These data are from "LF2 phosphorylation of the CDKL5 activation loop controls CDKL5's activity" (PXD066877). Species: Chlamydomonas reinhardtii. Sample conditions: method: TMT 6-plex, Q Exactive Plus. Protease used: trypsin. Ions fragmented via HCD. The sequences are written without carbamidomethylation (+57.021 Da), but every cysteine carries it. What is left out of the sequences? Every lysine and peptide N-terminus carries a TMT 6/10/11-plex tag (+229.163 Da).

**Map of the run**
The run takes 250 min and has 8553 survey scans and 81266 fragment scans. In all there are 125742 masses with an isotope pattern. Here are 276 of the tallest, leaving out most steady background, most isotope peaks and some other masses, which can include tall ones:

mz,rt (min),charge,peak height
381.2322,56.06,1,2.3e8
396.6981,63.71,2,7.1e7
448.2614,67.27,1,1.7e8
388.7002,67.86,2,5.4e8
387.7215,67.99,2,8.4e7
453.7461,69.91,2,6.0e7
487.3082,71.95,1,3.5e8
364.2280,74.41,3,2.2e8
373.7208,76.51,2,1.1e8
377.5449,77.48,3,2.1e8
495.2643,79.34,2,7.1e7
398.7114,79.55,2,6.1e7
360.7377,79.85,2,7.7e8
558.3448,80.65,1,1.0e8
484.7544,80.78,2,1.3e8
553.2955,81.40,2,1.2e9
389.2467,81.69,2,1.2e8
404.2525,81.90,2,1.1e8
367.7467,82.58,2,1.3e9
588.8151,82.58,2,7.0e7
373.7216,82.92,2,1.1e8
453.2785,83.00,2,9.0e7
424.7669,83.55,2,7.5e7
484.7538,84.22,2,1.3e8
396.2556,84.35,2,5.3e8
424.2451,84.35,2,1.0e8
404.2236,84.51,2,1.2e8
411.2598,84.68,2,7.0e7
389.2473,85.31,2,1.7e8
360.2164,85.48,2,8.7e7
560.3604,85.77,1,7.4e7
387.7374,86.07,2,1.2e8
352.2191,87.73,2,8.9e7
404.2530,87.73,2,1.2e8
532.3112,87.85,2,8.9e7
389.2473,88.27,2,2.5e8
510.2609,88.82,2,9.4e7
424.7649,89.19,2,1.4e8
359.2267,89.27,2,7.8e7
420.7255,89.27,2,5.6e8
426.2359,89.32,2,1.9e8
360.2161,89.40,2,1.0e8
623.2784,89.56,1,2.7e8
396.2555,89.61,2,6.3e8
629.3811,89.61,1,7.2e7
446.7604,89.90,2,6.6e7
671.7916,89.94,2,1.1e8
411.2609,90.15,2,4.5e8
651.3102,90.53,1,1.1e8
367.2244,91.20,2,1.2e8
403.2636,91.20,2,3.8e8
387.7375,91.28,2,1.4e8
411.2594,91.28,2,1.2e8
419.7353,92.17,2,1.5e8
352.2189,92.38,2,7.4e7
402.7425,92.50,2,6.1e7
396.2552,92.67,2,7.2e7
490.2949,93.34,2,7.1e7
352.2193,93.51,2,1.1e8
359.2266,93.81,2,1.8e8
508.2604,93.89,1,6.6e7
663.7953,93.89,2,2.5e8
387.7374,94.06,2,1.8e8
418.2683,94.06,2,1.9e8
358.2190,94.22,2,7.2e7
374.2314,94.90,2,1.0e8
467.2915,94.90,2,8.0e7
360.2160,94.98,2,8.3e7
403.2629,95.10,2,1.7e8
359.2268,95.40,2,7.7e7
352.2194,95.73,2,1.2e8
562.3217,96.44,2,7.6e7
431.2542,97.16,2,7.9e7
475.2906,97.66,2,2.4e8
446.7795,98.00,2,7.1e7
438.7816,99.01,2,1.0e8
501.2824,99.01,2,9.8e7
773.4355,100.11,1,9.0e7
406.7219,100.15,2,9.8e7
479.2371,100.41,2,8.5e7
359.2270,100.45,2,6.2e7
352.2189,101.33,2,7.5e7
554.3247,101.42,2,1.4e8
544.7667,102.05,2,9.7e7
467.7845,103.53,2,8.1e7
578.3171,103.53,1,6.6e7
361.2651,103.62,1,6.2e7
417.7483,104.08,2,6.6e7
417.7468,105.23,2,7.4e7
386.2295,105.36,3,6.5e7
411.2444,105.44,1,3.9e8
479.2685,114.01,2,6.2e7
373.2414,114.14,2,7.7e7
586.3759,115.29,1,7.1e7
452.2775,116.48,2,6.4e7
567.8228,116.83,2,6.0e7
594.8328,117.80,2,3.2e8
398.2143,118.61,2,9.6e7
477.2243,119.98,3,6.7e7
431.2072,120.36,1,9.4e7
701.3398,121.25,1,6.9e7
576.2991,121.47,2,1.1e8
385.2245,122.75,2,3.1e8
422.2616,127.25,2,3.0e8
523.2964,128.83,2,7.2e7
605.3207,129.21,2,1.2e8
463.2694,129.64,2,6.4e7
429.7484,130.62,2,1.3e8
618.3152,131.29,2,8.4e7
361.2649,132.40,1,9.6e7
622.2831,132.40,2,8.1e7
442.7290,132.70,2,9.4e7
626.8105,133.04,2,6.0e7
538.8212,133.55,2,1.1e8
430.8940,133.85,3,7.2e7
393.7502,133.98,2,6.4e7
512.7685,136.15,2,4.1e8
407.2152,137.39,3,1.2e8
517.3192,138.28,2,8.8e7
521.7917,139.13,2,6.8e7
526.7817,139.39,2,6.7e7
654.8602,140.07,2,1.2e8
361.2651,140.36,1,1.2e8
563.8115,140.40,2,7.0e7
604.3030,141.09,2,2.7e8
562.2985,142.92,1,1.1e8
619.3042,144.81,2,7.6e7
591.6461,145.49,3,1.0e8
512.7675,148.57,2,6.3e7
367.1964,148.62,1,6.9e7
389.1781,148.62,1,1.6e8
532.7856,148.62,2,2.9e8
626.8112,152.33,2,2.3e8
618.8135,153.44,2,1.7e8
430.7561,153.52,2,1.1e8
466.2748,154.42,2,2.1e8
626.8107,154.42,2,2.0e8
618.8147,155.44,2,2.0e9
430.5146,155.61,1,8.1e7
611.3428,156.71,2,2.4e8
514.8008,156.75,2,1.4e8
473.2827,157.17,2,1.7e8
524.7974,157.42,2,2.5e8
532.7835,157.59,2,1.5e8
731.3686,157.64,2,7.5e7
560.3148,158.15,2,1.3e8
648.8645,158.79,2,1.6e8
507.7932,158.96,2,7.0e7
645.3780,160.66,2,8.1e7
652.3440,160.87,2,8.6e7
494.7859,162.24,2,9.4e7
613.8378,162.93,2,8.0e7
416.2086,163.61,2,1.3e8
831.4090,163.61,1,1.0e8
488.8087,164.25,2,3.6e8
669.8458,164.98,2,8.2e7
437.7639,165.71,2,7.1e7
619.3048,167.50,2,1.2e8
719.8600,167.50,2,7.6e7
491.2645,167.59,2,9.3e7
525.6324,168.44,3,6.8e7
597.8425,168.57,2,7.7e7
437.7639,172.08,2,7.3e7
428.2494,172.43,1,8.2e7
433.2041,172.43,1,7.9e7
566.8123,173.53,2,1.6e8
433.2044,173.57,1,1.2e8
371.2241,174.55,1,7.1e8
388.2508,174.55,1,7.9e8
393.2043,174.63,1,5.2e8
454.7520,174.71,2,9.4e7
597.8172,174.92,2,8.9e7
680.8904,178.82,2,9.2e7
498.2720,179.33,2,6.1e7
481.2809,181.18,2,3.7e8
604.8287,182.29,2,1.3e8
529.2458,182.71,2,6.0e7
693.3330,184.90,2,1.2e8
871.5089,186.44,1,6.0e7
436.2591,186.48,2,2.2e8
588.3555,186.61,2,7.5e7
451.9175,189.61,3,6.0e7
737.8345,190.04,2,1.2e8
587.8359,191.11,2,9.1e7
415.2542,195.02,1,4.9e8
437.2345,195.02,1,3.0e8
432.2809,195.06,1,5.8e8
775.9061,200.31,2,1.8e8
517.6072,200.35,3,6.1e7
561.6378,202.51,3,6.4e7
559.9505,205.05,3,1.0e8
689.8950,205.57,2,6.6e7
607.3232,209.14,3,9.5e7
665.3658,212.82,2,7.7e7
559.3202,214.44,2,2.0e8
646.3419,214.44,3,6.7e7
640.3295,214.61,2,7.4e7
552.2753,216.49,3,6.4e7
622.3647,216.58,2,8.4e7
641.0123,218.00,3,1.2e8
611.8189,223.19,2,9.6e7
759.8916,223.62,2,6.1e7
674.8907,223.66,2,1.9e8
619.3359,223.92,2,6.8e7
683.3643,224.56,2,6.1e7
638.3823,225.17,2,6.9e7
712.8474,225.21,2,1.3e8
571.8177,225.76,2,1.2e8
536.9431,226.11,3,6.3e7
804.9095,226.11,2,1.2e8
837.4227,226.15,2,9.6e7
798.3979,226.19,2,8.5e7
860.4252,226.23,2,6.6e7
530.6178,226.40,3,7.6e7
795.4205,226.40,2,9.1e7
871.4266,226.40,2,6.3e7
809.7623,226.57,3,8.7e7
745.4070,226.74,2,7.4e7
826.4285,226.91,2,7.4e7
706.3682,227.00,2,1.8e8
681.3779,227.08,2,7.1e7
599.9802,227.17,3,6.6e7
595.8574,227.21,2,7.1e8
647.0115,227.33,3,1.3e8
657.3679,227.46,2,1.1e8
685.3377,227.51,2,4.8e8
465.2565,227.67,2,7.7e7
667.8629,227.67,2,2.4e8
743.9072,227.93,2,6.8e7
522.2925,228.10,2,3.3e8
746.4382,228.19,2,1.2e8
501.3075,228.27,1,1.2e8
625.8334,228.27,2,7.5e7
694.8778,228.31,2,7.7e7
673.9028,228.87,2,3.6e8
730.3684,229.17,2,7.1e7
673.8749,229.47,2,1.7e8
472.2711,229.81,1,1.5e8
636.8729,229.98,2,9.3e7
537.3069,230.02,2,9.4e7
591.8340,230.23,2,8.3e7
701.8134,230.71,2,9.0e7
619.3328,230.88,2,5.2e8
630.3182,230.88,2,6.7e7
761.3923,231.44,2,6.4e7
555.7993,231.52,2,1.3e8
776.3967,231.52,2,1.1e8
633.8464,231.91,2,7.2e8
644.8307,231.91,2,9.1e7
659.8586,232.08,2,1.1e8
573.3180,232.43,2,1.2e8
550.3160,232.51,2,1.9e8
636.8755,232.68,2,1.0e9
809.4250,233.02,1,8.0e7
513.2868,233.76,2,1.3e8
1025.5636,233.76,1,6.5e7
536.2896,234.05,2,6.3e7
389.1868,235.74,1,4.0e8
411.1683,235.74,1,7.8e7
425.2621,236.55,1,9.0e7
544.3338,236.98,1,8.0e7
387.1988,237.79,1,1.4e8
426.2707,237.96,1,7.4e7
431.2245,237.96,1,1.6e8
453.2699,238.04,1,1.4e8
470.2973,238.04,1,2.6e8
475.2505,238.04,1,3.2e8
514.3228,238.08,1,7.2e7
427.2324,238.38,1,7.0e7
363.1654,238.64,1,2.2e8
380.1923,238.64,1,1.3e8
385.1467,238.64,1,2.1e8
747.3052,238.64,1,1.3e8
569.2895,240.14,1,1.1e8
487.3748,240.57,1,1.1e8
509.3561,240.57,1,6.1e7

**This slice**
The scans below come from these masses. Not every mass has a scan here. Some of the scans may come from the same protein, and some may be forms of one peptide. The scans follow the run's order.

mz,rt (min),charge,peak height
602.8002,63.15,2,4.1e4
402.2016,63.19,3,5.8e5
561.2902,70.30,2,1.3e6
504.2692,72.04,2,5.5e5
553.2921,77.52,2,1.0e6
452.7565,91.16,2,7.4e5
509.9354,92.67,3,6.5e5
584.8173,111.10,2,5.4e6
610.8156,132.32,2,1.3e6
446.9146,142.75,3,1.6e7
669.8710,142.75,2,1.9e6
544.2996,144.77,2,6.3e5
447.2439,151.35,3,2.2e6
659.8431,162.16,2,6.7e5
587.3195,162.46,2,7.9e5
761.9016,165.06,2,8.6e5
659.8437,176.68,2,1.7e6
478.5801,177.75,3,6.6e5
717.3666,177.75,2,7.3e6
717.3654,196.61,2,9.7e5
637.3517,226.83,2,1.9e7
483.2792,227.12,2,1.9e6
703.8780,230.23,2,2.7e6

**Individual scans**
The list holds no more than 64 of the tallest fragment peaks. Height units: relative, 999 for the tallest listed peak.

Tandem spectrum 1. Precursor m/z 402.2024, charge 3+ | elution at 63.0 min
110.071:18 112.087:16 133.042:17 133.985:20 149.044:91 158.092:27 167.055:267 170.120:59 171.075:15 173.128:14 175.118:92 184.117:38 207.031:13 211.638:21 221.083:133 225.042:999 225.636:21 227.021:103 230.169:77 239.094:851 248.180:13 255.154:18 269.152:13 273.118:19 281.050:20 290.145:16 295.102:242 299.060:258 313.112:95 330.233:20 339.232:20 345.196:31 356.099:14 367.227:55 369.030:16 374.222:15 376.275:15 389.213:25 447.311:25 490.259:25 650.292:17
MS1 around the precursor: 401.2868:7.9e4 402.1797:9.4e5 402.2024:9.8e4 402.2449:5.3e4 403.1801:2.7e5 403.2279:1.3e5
Hits:
- HTSCTVDR: 0.90
Protein: Uncharacterized protein (CHLRE_03g204241v5, A0A2K3DZP0)
Marked peaks:
175.118  y1
290.145  y2
389.213  y3
490.259  y4
650.292  y5
367.227  b1
184.117  b1++
158.092  y1-NH3
273.118  y2-NH3
225.636  b2-H2O++
269.152  b3-H2O++
339.232  a1
110.071  immonium H
112.087  immonium R-NH3
133.042  immonium C(cam)
230.169  cleaved tag

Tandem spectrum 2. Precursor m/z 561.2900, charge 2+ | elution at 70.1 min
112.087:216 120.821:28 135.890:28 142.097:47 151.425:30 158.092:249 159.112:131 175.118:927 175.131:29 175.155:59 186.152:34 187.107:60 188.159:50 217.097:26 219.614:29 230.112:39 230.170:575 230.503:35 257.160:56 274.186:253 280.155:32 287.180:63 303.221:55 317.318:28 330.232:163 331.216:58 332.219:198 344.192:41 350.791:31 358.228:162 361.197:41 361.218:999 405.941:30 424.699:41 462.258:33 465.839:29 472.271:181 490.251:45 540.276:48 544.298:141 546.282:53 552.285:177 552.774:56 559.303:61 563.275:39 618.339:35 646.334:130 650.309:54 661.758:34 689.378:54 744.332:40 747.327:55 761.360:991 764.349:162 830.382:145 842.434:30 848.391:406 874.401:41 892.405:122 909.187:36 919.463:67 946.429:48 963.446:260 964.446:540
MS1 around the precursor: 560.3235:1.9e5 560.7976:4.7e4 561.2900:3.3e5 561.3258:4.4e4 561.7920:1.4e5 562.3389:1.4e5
Hits:
- QNSSDSVR: 0.99
Protein: Inner-arm dynein f/I1 light chain (MOT7, A0A2K3E783)
Marked peaks:
175.118  y1
274.186  y2
361.218  y3
563.275  y5
650.309  y6
764.349  y7
358.228  b1
472.271  b2
559.303  b3
646.334  b4
761.360  b5
848.391  b6
158.092  y1-NH3
257.160  y2-NH3
344.192  y3-NH3
230.112  y4-NH3++
747.327  y7-NH3
744.332  b5-NH3
830.382  b6-H2O
330.232  a1
618.339  a4
552.285  p-H2O++
552.774  p-NH3++
159.112  internal-SV-CO
187.107  internal-SV
112.087  immonium R-NH3
230.170  cleaved tag

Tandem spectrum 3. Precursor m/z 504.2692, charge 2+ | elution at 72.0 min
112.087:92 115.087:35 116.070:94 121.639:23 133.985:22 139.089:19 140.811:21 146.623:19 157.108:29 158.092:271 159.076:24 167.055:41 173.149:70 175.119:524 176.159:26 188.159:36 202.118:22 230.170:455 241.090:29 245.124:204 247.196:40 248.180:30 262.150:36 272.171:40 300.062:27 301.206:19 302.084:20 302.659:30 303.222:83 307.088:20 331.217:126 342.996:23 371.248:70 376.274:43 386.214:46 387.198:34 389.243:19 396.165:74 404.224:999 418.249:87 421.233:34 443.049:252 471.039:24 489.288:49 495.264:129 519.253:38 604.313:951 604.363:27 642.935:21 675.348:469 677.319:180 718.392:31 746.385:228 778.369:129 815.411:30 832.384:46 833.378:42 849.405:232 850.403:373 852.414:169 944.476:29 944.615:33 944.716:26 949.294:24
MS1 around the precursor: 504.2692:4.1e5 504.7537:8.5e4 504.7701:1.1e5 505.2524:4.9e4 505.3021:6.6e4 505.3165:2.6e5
Hits:
- TSADAASR: 0.99
Protein: RING-type domain-containing protein (CHLRE_03g172600v5, A0A2K3DX71)
Marked peaks:
175.119  y1
262.150  y2
404.224  y4
519.253  y5
677.319  y7
331.217  b1
418.249  b2
489.288  b3
604.313  b4
675.348  b5
746.385  b6
157.108  y1-H2O
158.092  y1-NH3
245.124  y2-NH3
386.214  y4-H2O
387.198  y4-NH3
815.411  b7-H2O
303.222  a1
718.392  a6
495.264  p-H2O++
159.076  internal-SA
112.087  immonium R-NH3
230.170  cleaved tag

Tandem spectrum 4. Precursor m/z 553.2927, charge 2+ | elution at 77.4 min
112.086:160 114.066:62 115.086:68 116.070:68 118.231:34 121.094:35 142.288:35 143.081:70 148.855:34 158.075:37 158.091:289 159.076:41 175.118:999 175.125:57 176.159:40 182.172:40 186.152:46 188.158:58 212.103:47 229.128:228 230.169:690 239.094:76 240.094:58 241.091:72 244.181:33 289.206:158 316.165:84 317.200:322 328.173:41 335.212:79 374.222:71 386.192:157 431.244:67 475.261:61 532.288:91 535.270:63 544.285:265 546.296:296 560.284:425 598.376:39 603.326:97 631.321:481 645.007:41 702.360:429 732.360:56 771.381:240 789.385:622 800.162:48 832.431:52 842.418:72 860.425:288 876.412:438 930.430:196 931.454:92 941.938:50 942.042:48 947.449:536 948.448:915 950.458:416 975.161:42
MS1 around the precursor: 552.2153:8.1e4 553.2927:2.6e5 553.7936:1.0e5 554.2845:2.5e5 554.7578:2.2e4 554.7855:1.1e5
Hits:
- SGGEAASAAR: 0.99
Protein: RING-type domain-containing protein (CHLRE_03g172600v5, A0A2K3DX71)
Marked peaks:
175.118  y1
475.261  y5
546.296  y6
732.360  y8
317.200  b1
374.222  b2
431.244  b3
560.284  b4
631.321  b5
702.360  b6
789.385  b7
860.425  b8
931.454  b9
158.091  y1-NH3
229.128  y2-NH3
386.192  y9-H2O++
771.381  b7-H2O
842.418  b8-H2O
289.206  a1
532.288  a4
603.326  a5
832.431  a8
544.285  p-H2O++
115.086  internal-AA-CO
143.081  internal-AA
159.076  internal-AS
112.086  immonium R-NH3
230.169  cleaved tag

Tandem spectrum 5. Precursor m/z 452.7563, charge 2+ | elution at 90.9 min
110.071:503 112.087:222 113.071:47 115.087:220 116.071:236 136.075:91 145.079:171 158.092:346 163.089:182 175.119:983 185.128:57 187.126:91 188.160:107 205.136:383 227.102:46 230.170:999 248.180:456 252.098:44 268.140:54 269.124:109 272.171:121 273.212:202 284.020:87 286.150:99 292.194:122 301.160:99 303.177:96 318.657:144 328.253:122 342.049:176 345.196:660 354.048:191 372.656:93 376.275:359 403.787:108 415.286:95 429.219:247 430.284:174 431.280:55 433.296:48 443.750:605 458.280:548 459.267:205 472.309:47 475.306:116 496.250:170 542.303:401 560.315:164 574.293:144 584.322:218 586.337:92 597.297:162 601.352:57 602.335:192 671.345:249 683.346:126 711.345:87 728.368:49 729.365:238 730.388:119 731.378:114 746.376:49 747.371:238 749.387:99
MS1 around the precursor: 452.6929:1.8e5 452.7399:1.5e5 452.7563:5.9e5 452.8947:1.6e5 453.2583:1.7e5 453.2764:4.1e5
Hits:
- DTGAVGR: 0.30
- ESVGAGR: 0.15
- none of these: 0.55
Protein: Saposin B-type domain-containing protein (CHLRE_03g151700v5, A8J2L8), if the peptide is right
Marked peaks (first sequence):
175.119  y1
459.267  y5
560.315  y6
345.196  b1
730.388  b6
158.092  y1-NH3
542.303  y6-H2O
443.750  p-H2O++
112.087  immonium R-NH3
230.170  cleaved tag

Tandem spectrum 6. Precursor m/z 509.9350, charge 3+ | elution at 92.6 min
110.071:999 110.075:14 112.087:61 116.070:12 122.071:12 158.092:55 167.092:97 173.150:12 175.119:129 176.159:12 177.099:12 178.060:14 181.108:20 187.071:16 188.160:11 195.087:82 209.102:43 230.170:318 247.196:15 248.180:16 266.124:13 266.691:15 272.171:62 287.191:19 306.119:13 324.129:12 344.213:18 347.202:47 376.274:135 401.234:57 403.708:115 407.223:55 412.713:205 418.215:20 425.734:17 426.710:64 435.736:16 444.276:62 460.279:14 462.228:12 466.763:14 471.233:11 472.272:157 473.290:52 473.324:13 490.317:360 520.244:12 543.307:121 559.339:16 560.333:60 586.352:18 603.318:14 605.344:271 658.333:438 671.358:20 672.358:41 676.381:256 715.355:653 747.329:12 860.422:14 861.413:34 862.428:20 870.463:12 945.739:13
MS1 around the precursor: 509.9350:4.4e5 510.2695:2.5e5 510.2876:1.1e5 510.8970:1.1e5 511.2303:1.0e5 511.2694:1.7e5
Hits:
- GGGAADGHAN(deam)NK: 0.99
Protein: Uncharacterized protein (CHLRE_17g723950v5, A0A2K3CQJ3)
Marked peaks:
376.274  y1
490.317  y2
605.344  y3
676.381  y4
407.223  y5++
870.463  y6
435.736  y6++
287.191  b1
344.213  b2
401.234  b3
472.272  b4
543.307  b5
658.333  b6
715.355  b7
426.710  b8++
462.228  b9++
473.290  y2-NH3
444.276  a4
167.092  internal-GH-CO
181.108  internal-HA-CO
187.071  internal-AD
195.087  internal-GH
209.102  internal-HA
266.124  internal-GHA
324.129  internal-HAN(deam)
110.071  immonium H
230.170  cleaved tag

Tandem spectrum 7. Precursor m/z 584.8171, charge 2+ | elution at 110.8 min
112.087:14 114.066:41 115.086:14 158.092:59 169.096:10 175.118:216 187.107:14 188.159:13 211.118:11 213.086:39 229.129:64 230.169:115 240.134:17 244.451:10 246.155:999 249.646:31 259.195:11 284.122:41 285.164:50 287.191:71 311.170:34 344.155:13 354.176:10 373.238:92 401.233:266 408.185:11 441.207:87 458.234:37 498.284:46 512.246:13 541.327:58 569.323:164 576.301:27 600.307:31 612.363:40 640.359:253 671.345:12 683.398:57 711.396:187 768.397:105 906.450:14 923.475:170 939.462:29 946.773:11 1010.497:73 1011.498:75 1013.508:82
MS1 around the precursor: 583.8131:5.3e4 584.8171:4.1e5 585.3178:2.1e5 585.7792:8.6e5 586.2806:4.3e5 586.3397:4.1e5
Hits:
- GNPAAAPDAR: 0.99
Protein: Uncharacterized protein (CHLRE_17g723950v5, A0A2K3CQJ3)
Marked peaks:
175.118  y1
246.155  y2
458.234  y4
600.307  y6
671.345  y7
768.397  y8
287.191  b1
401.233  b2
498.284  b3
569.323  b4
640.359  b5
711.396  b6
923.475  b8
158.092  y1-NH3
229.129  y2-NH3
344.155  y3-NH3
441.207  y4-NH3
512.246  y5-NH3
906.450  b8-NH3
259.195  a1
373.238  a2
541.327  a4
612.363  a5
683.398  a6
576.301  p-NH3++
169.096  internal-PA
213.086  internal-PD
240.134  internal-PAA
284.122  internal-APD
311.170  internal-PAAA
354.176  internal-NPAA
112.087  immonium R-NH3
230.169  cleaved tag

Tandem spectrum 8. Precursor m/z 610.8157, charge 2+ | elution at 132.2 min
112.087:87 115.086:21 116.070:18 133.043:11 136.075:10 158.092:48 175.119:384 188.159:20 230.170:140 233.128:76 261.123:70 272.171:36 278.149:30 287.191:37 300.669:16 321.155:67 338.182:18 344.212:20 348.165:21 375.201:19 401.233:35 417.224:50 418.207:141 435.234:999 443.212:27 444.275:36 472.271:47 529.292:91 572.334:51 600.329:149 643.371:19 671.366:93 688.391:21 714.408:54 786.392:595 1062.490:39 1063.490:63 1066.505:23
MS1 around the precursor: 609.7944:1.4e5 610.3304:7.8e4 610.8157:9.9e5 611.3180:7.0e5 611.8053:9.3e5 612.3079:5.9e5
Hits:
- GGGAGAADPYR: 0.99
Protein: Uncharacterized protein (CHLRE_12g548900v5, A0A2K3D6B3)
Marked peaks:
175.119  y1
338.182  y2
435.234  y3
287.191  b1
344.212  b2
401.233  b3
472.271  b4
529.292  b5
600.329  b6
671.366  b7
786.392  b8
158.092  y1-NH3
321.155  y2-NH3
417.224  y3-H2O
418.207  y3-NH3
444.275  a4
572.334  a6
643.371  a7
233.128  internal-PY-CO
261.123  internal-PY
112.087  immonium R-NH3
136.075  immonium Y
230.170  cleaved tag

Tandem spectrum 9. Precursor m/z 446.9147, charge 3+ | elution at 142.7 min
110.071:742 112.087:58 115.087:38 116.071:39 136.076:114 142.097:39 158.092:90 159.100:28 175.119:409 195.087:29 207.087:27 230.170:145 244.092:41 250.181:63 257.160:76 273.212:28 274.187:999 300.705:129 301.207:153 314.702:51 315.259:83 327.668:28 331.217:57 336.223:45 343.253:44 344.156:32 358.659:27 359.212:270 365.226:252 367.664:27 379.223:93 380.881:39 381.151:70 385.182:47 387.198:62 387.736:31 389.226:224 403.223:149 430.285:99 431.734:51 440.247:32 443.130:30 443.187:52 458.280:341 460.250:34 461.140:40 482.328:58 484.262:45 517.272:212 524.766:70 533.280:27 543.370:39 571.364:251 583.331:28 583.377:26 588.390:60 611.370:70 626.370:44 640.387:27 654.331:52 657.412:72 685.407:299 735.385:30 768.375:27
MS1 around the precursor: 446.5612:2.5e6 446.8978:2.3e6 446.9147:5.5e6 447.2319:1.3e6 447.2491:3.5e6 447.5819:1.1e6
Hits:
- EVLNHGADVR: 0.99
Protein: Inner-arm dynein f/I1 light chain (MOT7, A0A2K3E783)
Marked peaks:
175.119  y1
274.187  y2
460.250  y4
517.272  y5
654.331  y6
327.668  y6++
768.375  y7
359.212  b1
458.280  b2
571.364  b3
685.407  b4
440.247  b6++
533.280  b8++
158.092  y1-NH3
257.160  y2-NH3
403.223  b5-NH3++
431.734  b6-NH3++
524.766  b8-NH3++
331.217  a1
430.285  a2
543.370  a3
657.412  a4
195.087  internal-HG
244.092  internal-GAD
381.151  internal-HGAD
110.071  immonium H
112.087  immonium R-NH3
230.170  cleaved tag

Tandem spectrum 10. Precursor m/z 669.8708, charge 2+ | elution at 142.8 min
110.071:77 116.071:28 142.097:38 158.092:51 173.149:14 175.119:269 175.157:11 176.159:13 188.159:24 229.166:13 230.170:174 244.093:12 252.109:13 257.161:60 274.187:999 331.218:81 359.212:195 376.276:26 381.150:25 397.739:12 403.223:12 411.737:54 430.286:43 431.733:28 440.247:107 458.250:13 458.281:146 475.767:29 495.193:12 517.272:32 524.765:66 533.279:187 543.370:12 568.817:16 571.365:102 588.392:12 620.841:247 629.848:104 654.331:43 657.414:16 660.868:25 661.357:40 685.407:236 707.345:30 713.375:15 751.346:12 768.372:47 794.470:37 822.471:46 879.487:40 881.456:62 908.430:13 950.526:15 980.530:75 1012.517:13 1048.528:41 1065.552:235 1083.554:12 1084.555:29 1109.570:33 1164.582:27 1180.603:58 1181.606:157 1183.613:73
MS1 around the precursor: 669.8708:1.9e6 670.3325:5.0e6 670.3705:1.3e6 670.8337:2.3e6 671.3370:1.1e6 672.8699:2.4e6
The same neutral mass as scan 9, in a different charge state and at about the same time. Recurring here: scan 9's b4, b6++, b8++, y1, y2, y5, y6 and y7.
Hits:
- EVLNHGADVR: 0.99
Protein: Inner-arm dynein f/I1 light chain (MOT7, A0A2K3E783)
Marked peaks:
175.119  y1
274.187  y2
517.272  y5
654.331  y6
768.372  y7
881.456  y8
980.530  y9
359.212  b1
458.281  b2
571.365  b3
685.407  b4
822.471  b5
411.737  b5++
879.487  b6
440.247  b6++
950.526  b7
475.767  b7++
1065.552  b8
533.279  b8++
158.092  y1-NH3
257.161  y2-NH3
751.346  y7-NH3
403.223  b5-NH3++
431.733  b6-NH3++
1048.528  b8-NH3
524.765  b8-NH3++
331.218  a1
430.286  a2
543.370  a3
657.414  a4
794.470  a5
660.868  p-H2O++
661.357  p-NH3++
244.093  internal-GAD
252.109  internal-NH
381.150  internal-HGAD
110.071  immonium H
230.170  cleaved tag

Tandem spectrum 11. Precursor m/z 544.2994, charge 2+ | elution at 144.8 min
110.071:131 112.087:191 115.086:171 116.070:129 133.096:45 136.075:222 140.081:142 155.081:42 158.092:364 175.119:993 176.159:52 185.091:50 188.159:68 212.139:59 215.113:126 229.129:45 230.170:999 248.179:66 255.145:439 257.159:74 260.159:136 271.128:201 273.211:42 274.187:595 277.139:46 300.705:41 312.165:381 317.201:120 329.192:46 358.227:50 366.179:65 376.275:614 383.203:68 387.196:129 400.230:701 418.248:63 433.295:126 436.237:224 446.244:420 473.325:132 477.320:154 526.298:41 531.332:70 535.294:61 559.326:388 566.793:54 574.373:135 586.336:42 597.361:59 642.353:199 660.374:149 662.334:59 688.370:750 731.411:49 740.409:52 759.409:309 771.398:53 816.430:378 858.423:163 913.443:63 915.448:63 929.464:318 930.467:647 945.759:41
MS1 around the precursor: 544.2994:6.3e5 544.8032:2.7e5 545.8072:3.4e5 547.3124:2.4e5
Hits:
- SQ(deam)LEAGPR: 0.99
Protein: Inner-arm dynein f/I1 light chain (MOT7, A0A2K3E783)
Marked peaks:
175.119  y1
329.192  y3
400.230  y4
642.353  y6
771.398  y7
317.201  b1
446.244  b2
559.326  b3
688.370  b4
759.409  b5
816.430  b6
158.092  y1-NH3
255.145  y2-NH3
312.165  y3-NH3
383.203  y4-NH3
418.248  a2
531.332  a3
660.374  a4
731.411  a5
535.294  p-H2O++
155.081  internal-GP
112.087  immonium R-NH3
230.170  cleaved tag

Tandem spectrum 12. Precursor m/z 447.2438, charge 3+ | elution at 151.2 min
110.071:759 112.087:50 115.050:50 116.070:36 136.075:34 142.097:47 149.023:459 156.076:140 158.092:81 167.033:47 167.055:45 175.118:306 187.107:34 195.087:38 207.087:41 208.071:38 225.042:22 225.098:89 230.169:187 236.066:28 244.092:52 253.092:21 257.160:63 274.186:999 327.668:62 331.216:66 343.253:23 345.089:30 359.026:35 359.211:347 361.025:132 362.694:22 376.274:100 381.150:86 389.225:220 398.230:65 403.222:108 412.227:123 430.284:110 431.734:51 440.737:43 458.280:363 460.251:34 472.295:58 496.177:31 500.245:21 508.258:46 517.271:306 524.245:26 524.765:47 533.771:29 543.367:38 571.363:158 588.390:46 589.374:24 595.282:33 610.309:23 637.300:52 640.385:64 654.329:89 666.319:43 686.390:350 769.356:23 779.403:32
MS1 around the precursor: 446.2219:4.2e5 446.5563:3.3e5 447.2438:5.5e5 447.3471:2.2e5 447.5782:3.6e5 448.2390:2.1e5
Compared with scan 10, this peptide measures about 0.98 Da heavier. Shared peaks include scan 10's b1, b2, b3, y1, y2, y5 and y6. Moved by the same mass, divided by the ion's charge: scan 10's b4 to 686.390, b5++ to 412.227, b6++ to 440.737, b8++ to 533.771, y7 to 769.356.
Hits:
- EVLN(deam)HGADVR: 0.99
Protein: Inner-arm dynein f/I1 light chain (MOT7, A0A2K3E783)
Marked peaks:
175.118  y1
274.186  y2
460.251  y4
517.271  y5
654.329  y6
327.668  y6++
769.356  y7
359.211  b1
458.280  b2
571.363  b3
686.390  b4
412.227  b5++
440.737  b6++
533.771  b8++
158.092  y1-NH3
257.160  y2-NH3
500.245  y5-NH3
637.300  y6-NH3
403.222  b5-H2O++
431.734  b6-H2O++
524.765  b8-H2O++
331.216  a1
430.284  a2
543.367  a3
195.087  internal-HG
225.098  internal-N(deam)H-CO
244.092  internal-GAD
253.092  internal-N(deam)H
381.150  internal-N(deam)HGA
110.071  immonium H
112.087  immonium R-NH3
230.169  cleaved tag

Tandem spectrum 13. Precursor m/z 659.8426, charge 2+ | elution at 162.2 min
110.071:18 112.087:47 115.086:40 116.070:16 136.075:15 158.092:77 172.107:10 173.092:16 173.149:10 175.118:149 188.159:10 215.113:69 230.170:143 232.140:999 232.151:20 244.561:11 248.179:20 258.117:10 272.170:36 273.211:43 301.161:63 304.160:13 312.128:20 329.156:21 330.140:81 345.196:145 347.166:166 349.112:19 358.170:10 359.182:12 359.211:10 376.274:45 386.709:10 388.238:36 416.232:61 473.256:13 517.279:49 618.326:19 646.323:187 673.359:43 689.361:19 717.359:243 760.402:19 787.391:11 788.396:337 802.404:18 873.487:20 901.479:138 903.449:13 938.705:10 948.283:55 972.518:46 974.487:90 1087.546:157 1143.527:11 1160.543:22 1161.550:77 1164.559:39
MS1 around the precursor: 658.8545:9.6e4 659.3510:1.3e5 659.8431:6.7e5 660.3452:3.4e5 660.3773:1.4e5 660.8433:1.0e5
Hits:
- DATEAALADGR: 0.99
Protein: Uncharacterized protein (CHLRE_03g204241v5, A0A2K3DZP0)
Marked peaks:
175.118  y1
232.140  y2
347.166  y3
673.359  y7
802.404  y8
903.449  y9
974.487  y10
345.196  b1
416.232  b2
517.279  b3
646.323  b4
717.359  b5
788.396  b6
901.479  b7
972.518  b8
1087.546  b9
158.092  y1-NH3
215.113  y2-NH3
329.156  y3-H2O
330.140  y3-NH3
388.238  a2
618.326  a4
689.361  a5
760.402  a6
873.487  a7
173.092  internal-AT
112.087  immonium R-NH3
230.170  cleaved tag

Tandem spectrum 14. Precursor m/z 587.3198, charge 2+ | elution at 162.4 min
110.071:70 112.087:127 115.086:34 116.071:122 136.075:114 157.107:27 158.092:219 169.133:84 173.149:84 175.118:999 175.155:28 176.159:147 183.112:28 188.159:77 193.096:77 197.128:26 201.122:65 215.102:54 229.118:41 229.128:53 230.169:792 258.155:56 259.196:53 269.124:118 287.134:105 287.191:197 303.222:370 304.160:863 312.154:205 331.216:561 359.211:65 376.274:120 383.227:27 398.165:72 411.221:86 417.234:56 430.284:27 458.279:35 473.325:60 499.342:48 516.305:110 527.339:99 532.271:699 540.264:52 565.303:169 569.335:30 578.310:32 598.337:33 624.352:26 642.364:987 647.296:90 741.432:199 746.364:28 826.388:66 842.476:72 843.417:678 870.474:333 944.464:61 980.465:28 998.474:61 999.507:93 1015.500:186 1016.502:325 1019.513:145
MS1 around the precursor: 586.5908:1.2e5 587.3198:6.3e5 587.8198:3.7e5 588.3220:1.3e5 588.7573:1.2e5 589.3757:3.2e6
Hits:
- TPVDVEER: 0.99
Protein: Uncharacterized protein (CHLRE_12g548900v5, A0A2K3D6B3)
Marked peaks:
175.118  y1
304.160  y2
532.271  y4
647.296  y5
746.364  y6
843.417  y7
331.216  b1
527.339  b3
642.364  b4
741.432  b5
870.474  b6
999.507  b7
157.107  y1-H2O
158.092  y1-NH3
287.134  y2-NH3
826.388  y7-NH3
624.352  b4-H2O
303.222  a1
499.342  a3
842.476  a6
578.310  p-H2O++
169.133  internal-PV-CO
197.128  internal-PV
201.122  internal-VE-CO
215.102  internal-VD
229.118  internal-VE
312.154  internal-PVD
411.221  internal-PVDV
540.264  internal-PVDVE
112.087  immonium R-NH3
230.169  cleaved tag

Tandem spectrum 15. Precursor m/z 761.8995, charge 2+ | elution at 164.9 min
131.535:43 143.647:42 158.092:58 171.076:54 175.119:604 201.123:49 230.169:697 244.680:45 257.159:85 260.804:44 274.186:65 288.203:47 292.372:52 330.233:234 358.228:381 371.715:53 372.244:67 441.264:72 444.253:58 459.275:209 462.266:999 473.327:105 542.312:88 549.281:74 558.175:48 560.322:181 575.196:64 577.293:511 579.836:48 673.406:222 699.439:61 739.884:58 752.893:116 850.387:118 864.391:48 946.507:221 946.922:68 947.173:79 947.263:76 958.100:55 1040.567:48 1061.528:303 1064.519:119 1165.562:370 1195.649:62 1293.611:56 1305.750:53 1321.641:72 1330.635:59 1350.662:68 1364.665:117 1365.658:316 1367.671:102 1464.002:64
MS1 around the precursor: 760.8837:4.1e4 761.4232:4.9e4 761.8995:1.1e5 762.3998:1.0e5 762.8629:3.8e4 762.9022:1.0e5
Hits:
- QTTLSADDSTVR: 0.99
Protein: Uncharacterized protein (CHLRE_12g548900v5, A0A2K3D6B3)
Marked peaks:
175.119  y1
274.186  y2
462.266  y4
577.293  y5
850.387  y8
1064.519  y10
1165.562  y11
358.228  b1
459.275  b2
560.322  b3
673.406  b4
946.507  b7
1061.528  b8
158.092  y1-NH3
257.159  y2-NH3
444.253  y4-H2O
441.264  b2-H2O
542.312  b3-H2O
330.233  a1
752.893  p-H2O++
201.123  internal-LS
230.169  cleaved tag

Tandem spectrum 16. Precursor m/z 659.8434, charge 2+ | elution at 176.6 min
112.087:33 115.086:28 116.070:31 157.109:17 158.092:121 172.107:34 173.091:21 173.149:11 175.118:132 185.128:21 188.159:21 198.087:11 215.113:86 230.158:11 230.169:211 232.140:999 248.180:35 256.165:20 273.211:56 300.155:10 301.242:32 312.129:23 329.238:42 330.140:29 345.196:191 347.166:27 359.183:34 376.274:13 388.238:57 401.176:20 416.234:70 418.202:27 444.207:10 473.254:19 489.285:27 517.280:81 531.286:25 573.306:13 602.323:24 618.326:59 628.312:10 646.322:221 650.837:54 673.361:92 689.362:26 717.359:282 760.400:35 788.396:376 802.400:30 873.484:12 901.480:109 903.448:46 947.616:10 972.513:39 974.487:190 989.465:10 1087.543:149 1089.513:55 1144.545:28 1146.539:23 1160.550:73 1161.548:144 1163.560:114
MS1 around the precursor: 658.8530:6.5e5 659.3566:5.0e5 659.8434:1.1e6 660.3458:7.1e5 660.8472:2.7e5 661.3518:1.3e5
The same precursor as scan 13, but 14 min later. Recurring here: that scan's b9, y1, y2, y3, y7, y8, y9 and y10.
Hits:
- DATEAALADGR: 0.99
Protein: Uncharacterized protein (CHLRE_03g204241v5, A0A2K3DZP0)
Marked peaks:
175.118  y1
232.140  y2
347.166  y3
418.202  y4
531.286  y5
602.323  y6
673.361  y7
802.400  y8
903.448  y9
974.487  y10
345.196  b1
416.234  b2
517.280  b3
646.322  b4
717.359  b5
788.396  b6
901.480  b7
972.513  b8
1087.543  b9
157.109  y1-H2O
158.092  y1-NH3
215.113  y2-NH3
330.140  y3-NH3
401.176  y4-NH3
628.312  b4-H2O
388.238  a2
489.285  a3
618.326  a4
689.362  a5
760.400  a6
873.484  a7
650.837  p-H2O++
173.091  internal-AT
185.128  internal-AL
256.165  internal-AAL
300.155  internal-LAD
112.087  immonium R-NH3
230.169  cleaved tag

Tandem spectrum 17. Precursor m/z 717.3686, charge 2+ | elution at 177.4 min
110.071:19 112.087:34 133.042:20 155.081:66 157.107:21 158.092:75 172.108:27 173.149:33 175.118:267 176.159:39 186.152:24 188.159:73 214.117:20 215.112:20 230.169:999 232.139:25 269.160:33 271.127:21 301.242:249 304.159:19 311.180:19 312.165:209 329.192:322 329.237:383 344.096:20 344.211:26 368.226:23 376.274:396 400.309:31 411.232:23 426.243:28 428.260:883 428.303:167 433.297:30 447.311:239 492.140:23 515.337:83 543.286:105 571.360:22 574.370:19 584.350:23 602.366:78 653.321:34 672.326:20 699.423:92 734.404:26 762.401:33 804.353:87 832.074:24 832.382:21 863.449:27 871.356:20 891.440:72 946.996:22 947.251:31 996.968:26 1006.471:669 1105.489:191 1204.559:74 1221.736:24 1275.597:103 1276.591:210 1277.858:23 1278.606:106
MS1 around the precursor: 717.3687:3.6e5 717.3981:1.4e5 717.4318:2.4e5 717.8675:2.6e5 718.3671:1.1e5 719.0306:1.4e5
Hits:
- VVSSCEDVPGR: 0.99
Protein: Inner-arm dynein f/I1 light chain (MOT7, A0A2K3E783)
Marked peaks:
175.118  y1
232.139  y2
329.192  y3
428.260  y4
543.286  y5
672.326  y6
1105.489  y10
329.237  b1
428.303  b2
515.337  b3
602.366  b4
762.401  b5
891.440  b6
1006.471  b7
157.107  y1-H2O
158.092  y1-NH3
215.112  y2-NH3
311.180  y3-H2O
312.165  y3-NH3
411.232  y4-NH3
301.242  a1
400.309  a2
574.370  a4
734.404  a5
863.449  a6
155.081  internal-PG
492.140  internal-SCED
112.087  immonium R-NH3
133.042  immonium C(cam)
230.169  cleaved tag

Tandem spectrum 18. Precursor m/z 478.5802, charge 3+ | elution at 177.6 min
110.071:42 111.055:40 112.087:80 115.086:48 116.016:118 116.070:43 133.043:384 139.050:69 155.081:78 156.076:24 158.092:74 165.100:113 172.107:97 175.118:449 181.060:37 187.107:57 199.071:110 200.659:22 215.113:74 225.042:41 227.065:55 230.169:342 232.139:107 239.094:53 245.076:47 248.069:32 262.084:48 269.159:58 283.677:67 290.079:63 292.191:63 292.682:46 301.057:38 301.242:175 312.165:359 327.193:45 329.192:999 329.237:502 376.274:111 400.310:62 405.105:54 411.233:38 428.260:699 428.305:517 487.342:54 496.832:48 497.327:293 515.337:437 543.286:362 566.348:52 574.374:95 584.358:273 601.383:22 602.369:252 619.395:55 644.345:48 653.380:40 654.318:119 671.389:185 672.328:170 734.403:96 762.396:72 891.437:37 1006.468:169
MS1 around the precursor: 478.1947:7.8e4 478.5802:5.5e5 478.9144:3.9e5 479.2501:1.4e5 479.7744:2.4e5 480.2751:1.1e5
The same neutral mass as scan 17, in a different charge state and at about the same time. Shared peaks include that scan's b6, b7, y1, y2, y3, y4, y5 and y6.
Hits:
- VVSSCEDVPGR: 0.99
Protein: Inner-arm dynein f/I1 light chain (MOT7, A0A2K3E783)
Marked peaks:
175.118  y1
232.139  y2
329.192  y3
165.100  y3++
428.260  y4
543.286  y5
672.328  y6
329.237  b1
428.305  b2
515.337  b3
602.369  b4
762.396  b5
891.437  b6
1006.468  b7
158.092  y1-NH3
215.113  y2-NH3
312.165  y3-NH3
411.233  y4-NH3
654.318  y6-H2O
497.327  b3-H2O
584.358  b4-H2O
301.242  a1
400.310  a2
487.342  a3
574.374  a4
734.403  a5
155.081  internal-PG
187.107  internal-VS
227.065  internal-ED-H2O
245.076  internal-ED
248.069  internal-SC
262.084  internal-CE-CO
290.079  internal-CE
405.105  internal-CED
112.087  immonium R-NH3
133.043  immonium C(cam)
230.169  cleaved tag

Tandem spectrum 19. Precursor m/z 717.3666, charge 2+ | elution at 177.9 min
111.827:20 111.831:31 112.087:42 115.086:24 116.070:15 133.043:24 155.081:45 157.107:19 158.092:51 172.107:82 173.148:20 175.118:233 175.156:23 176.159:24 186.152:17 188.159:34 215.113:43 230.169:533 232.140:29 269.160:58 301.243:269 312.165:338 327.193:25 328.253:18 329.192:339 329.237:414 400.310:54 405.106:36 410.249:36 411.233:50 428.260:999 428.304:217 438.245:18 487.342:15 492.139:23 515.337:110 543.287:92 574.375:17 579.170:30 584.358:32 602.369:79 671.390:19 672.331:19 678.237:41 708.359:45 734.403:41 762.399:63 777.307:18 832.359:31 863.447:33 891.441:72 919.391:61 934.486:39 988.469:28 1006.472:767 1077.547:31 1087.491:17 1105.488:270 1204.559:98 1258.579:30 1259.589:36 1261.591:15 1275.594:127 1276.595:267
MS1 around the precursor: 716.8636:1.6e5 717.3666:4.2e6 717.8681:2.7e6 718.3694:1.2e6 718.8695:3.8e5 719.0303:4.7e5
The same neutral mass as scan 18, in a different charge state and at about the same time. Recurring here: that scan's b6, b7, y1, y2, y3, y4, y5 and y6.
Hits:
- VVSSCEDVPGR: 0.99
Protein: Inner-arm dynein f/I1 light chain (MOT7, A0A2K3E783)
Marked peaks:
175.118  y1
232.140  y2
329.192  y3
428.260  y4
543.287  y5
672.331  y6
832.359  y7
919.391  y8
1105.488  y10
329.237  b1
428.304  b2
515.337  b3
602.369  b4
762.399  b5
891.441  b6
1006.472  b7
157.107  y1-H2O
158.092  y1-NH3
215.113  y2-NH3
312.165  y3-NH3
410.249  y4-H2O
411.233  y4-NH3
584.358  b4-H2O
301.243  a1
400.310  a2
487.342  a3
574.375  a4
734.403  a5
863.447  a6
708.359  p-H2O++
155.081  internal-PG
405.106  internal-CED
492.139  internal-SCED
112.087  immonium R-NH3
133.043  immonium C(cam)
230.169  cleaved tag

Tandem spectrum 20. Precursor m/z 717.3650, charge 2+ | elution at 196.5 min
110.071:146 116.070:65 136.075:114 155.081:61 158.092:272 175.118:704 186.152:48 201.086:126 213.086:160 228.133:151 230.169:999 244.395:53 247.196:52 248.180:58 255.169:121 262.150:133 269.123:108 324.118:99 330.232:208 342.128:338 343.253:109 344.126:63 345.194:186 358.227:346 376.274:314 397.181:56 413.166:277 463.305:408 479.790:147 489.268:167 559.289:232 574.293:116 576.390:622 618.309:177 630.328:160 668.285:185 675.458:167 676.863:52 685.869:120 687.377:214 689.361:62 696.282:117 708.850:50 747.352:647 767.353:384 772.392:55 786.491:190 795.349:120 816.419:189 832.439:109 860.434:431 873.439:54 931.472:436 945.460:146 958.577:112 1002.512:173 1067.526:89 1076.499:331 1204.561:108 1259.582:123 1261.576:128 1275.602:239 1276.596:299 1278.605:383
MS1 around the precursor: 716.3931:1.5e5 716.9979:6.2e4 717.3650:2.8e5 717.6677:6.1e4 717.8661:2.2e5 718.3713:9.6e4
Hits:
- QMEELAAQER: 0.99
Protein: Uncharacterized protein (CHLRE_17g723950v5, A0A2K3CQJ3)
Marked peaks:
175.118  y1
574.293  y5
687.377  y6
816.419  y7
945.460  y8
1076.499  y9
358.227  b1
489.268  b2
618.309  b3
747.352  b4
860.434  b5
931.472  b6
1002.512  b7
158.092  y1-NH3
330.232  a1
832.439  a5
708.850  p-NH3++
230.169  cleaved tag

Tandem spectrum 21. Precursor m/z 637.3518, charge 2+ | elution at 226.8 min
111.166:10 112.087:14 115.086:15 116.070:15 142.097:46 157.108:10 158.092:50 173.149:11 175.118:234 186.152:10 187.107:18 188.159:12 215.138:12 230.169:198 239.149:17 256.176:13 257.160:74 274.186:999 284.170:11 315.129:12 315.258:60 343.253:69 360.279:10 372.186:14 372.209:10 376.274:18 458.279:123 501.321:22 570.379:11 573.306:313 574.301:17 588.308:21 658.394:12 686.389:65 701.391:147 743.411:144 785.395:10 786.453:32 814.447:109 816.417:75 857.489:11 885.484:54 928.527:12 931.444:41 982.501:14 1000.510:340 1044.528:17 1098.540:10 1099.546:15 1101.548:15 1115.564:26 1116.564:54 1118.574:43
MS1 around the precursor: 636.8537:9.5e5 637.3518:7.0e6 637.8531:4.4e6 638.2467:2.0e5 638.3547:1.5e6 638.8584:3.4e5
Hits:
- IDDLGAADVR: 0.99
Protein: Uncharacterized protein (CHLRE_03g204241v5, A0A2K3DZP0)
Marked peaks:
175.118  y1
274.186  y2
588.308  y6
701.391  y7
816.417  y8
931.444  y9
343.253  b1
458.279  b2
573.306  b3
686.389  b4
743.411  b5
814.447  b6
885.484  b7
1000.510  b8
157.108  y1-H2O
158.092  y1-NH3
256.176  y2-H2O
257.160  y2-NH3
372.186  y3-NH3
982.501  b8-H2O
315.258  a1
658.394  a4
786.453  a6
857.489  a7
315.129  internal-GAAD
112.087  immonium R-NH3
230.169  cleaved tag

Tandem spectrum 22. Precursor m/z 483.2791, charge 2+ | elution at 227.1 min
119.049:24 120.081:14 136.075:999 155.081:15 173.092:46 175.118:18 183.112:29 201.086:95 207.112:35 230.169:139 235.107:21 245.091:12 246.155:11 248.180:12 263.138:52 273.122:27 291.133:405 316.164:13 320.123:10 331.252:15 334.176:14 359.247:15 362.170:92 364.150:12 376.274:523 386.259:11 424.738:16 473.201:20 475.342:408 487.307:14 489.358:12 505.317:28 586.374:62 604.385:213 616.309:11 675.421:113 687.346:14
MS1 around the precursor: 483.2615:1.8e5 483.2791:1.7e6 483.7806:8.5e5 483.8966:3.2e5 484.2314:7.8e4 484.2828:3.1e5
Hits: not identified

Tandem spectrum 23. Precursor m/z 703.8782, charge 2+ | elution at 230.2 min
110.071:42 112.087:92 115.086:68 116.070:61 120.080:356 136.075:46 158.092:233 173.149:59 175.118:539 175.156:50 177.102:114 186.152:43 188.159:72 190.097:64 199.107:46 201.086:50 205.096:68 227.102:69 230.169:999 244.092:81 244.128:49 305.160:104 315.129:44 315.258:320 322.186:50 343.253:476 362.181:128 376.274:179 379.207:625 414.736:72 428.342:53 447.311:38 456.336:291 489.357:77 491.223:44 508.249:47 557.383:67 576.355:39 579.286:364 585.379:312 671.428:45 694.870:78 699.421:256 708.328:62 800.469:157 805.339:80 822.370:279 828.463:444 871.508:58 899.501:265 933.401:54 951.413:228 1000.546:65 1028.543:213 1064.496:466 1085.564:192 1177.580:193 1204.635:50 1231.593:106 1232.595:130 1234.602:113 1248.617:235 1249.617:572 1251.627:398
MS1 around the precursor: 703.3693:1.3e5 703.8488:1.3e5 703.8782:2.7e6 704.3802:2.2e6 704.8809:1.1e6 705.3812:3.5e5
Hits:
- LLENEAEGFR: 0.99
Protein: Uncharacterized protein (CHLRE_03g204241v5, A0A2K3DZP0)
Marked peaks:
175.118  y1
322.186  y2
379.207  y3
508.249  y4
579.286  y5
708.328  y6
822.370  y7
951.413  y8
1064.496  y9
343.253  b1
456.336  b2
585.379  b3
699.421  b4
828.463  b5
899.501  b6
1028.543  b7
1085.564  b8
158.092  y1-NH3
305.160  y2-NH3
362.181  y3-NH3
491.223  y4-NH3
805.339  y7-NH3
933.401  y8-H2O
315.258  a1
428.342  a2
557.383  a3
671.428  a4
800.469  a5
871.508  a6
1000.546  a7
694.870  p-H2O++
177.102  internal-GF-CO
201.086  internal-EA
205.096  internal-GF
244.092  internal-EN
315.129  internal-NEA
112.087  immonium R-NH3
120.080  immonium F
230.169  cleaved tag

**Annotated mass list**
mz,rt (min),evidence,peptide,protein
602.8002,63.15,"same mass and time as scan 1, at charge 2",HTSCTVDR,Uncharacterized protein (A0A2K3DZP0)
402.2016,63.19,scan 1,HTSCTVDR,Uncharacterized protein (A0A2K3DZP0)
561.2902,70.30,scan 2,QNSSDSVR,MOT7
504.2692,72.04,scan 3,TSADAASR,RING-type domain-containing protein (A0A2K3DX71)
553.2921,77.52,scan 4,SGGEAASAAR,RING-type domain-containing protein (A0A2K3DX71)
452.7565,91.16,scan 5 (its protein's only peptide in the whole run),DTGAVGR (only a guess),"Saposin B-type domain-containing protein (A8J2L8), if the peptide is right (rests on one peptide)"
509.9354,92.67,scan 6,GGGAADGHAN(deam)NK,Uncharacterized protein (A0A2K3CQJ3)
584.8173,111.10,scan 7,GNPAAAPDAR,Uncharacterized protein (A0A2K3CQJ3)
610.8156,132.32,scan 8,GGGAGAADPYR,Uncharacterized protein (A0A2K3D6B3)
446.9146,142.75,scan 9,EVLNHGADVR,MOT7
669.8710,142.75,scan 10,EVLNHGADVR,MOT7
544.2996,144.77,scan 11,SQ(deam)LEAGPR,MOT7
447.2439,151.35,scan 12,EVLN(deam)HGADVR,MOT7
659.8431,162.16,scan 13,DATEAALADGR,Uncharacterized protein (A0A2K3DZP0)
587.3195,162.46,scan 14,TPVDVEER,Uncharacterized protein (A0A2K3D6B3)
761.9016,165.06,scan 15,QTTLSADDSTVR,Uncharacterized protein (A0A2K3D6B3)
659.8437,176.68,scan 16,DATEAALADGR,Uncharacterized protein (A0A2K3DZP0)
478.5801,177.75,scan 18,VVSSCEDVPGR,MOT7
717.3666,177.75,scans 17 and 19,VVSSCEDVPGR,MOT7
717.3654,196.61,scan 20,QMEELAAQER,Uncharacterized protein (A0A2K3CQJ3)
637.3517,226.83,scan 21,IDDLGAADVR,Uncharacterized protein (A0A2K3DZP0)
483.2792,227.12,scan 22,unassigned,-
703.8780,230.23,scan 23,LLENEAEGFR,Uncharacterized protein (A0A2K3DZP0)

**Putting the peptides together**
- Scans 1, 13, 16, 21 and 23: 4 peptides of Uncharacterized protein (CHLRE_03g204241v5, A0A2K3DZP0). These scans cover residues 45-54, 174-184, 444-451 and 465-474 of its 854 residues.
- Scans 2, 9, 10, 11, 12, 17, 18 and 19: 4 peptides of Inner-arm dynein f/I1 light chain (MOT7, A0A2K3E783). These scans cover residues 7-14, 47-54, 99-108 and 114-124 of its 238 residues.
- Scans 3 and 4: 2 peptides of RING-type domain-containing protein (CHLRE_03g172600v5, A0A2K3DX71). These scans cover residues 247-254 and 291-300 of its 562 residues.
- Scans 6, 7 and 20: 3 peptides of Uncharacterized protein (CHLRE_17g723950v5, A0A2K3CQJ3). These scans cover residues 53-62, 476-485 and 501-512 of its 576 residues.
- Scans 8, 14 and 15: 3 peptides of Uncharacterized protein (CHLRE_12g548900v5, A0A2K3D6B3). These scans cover residues 69-88 and 352-362 of its 531 residues.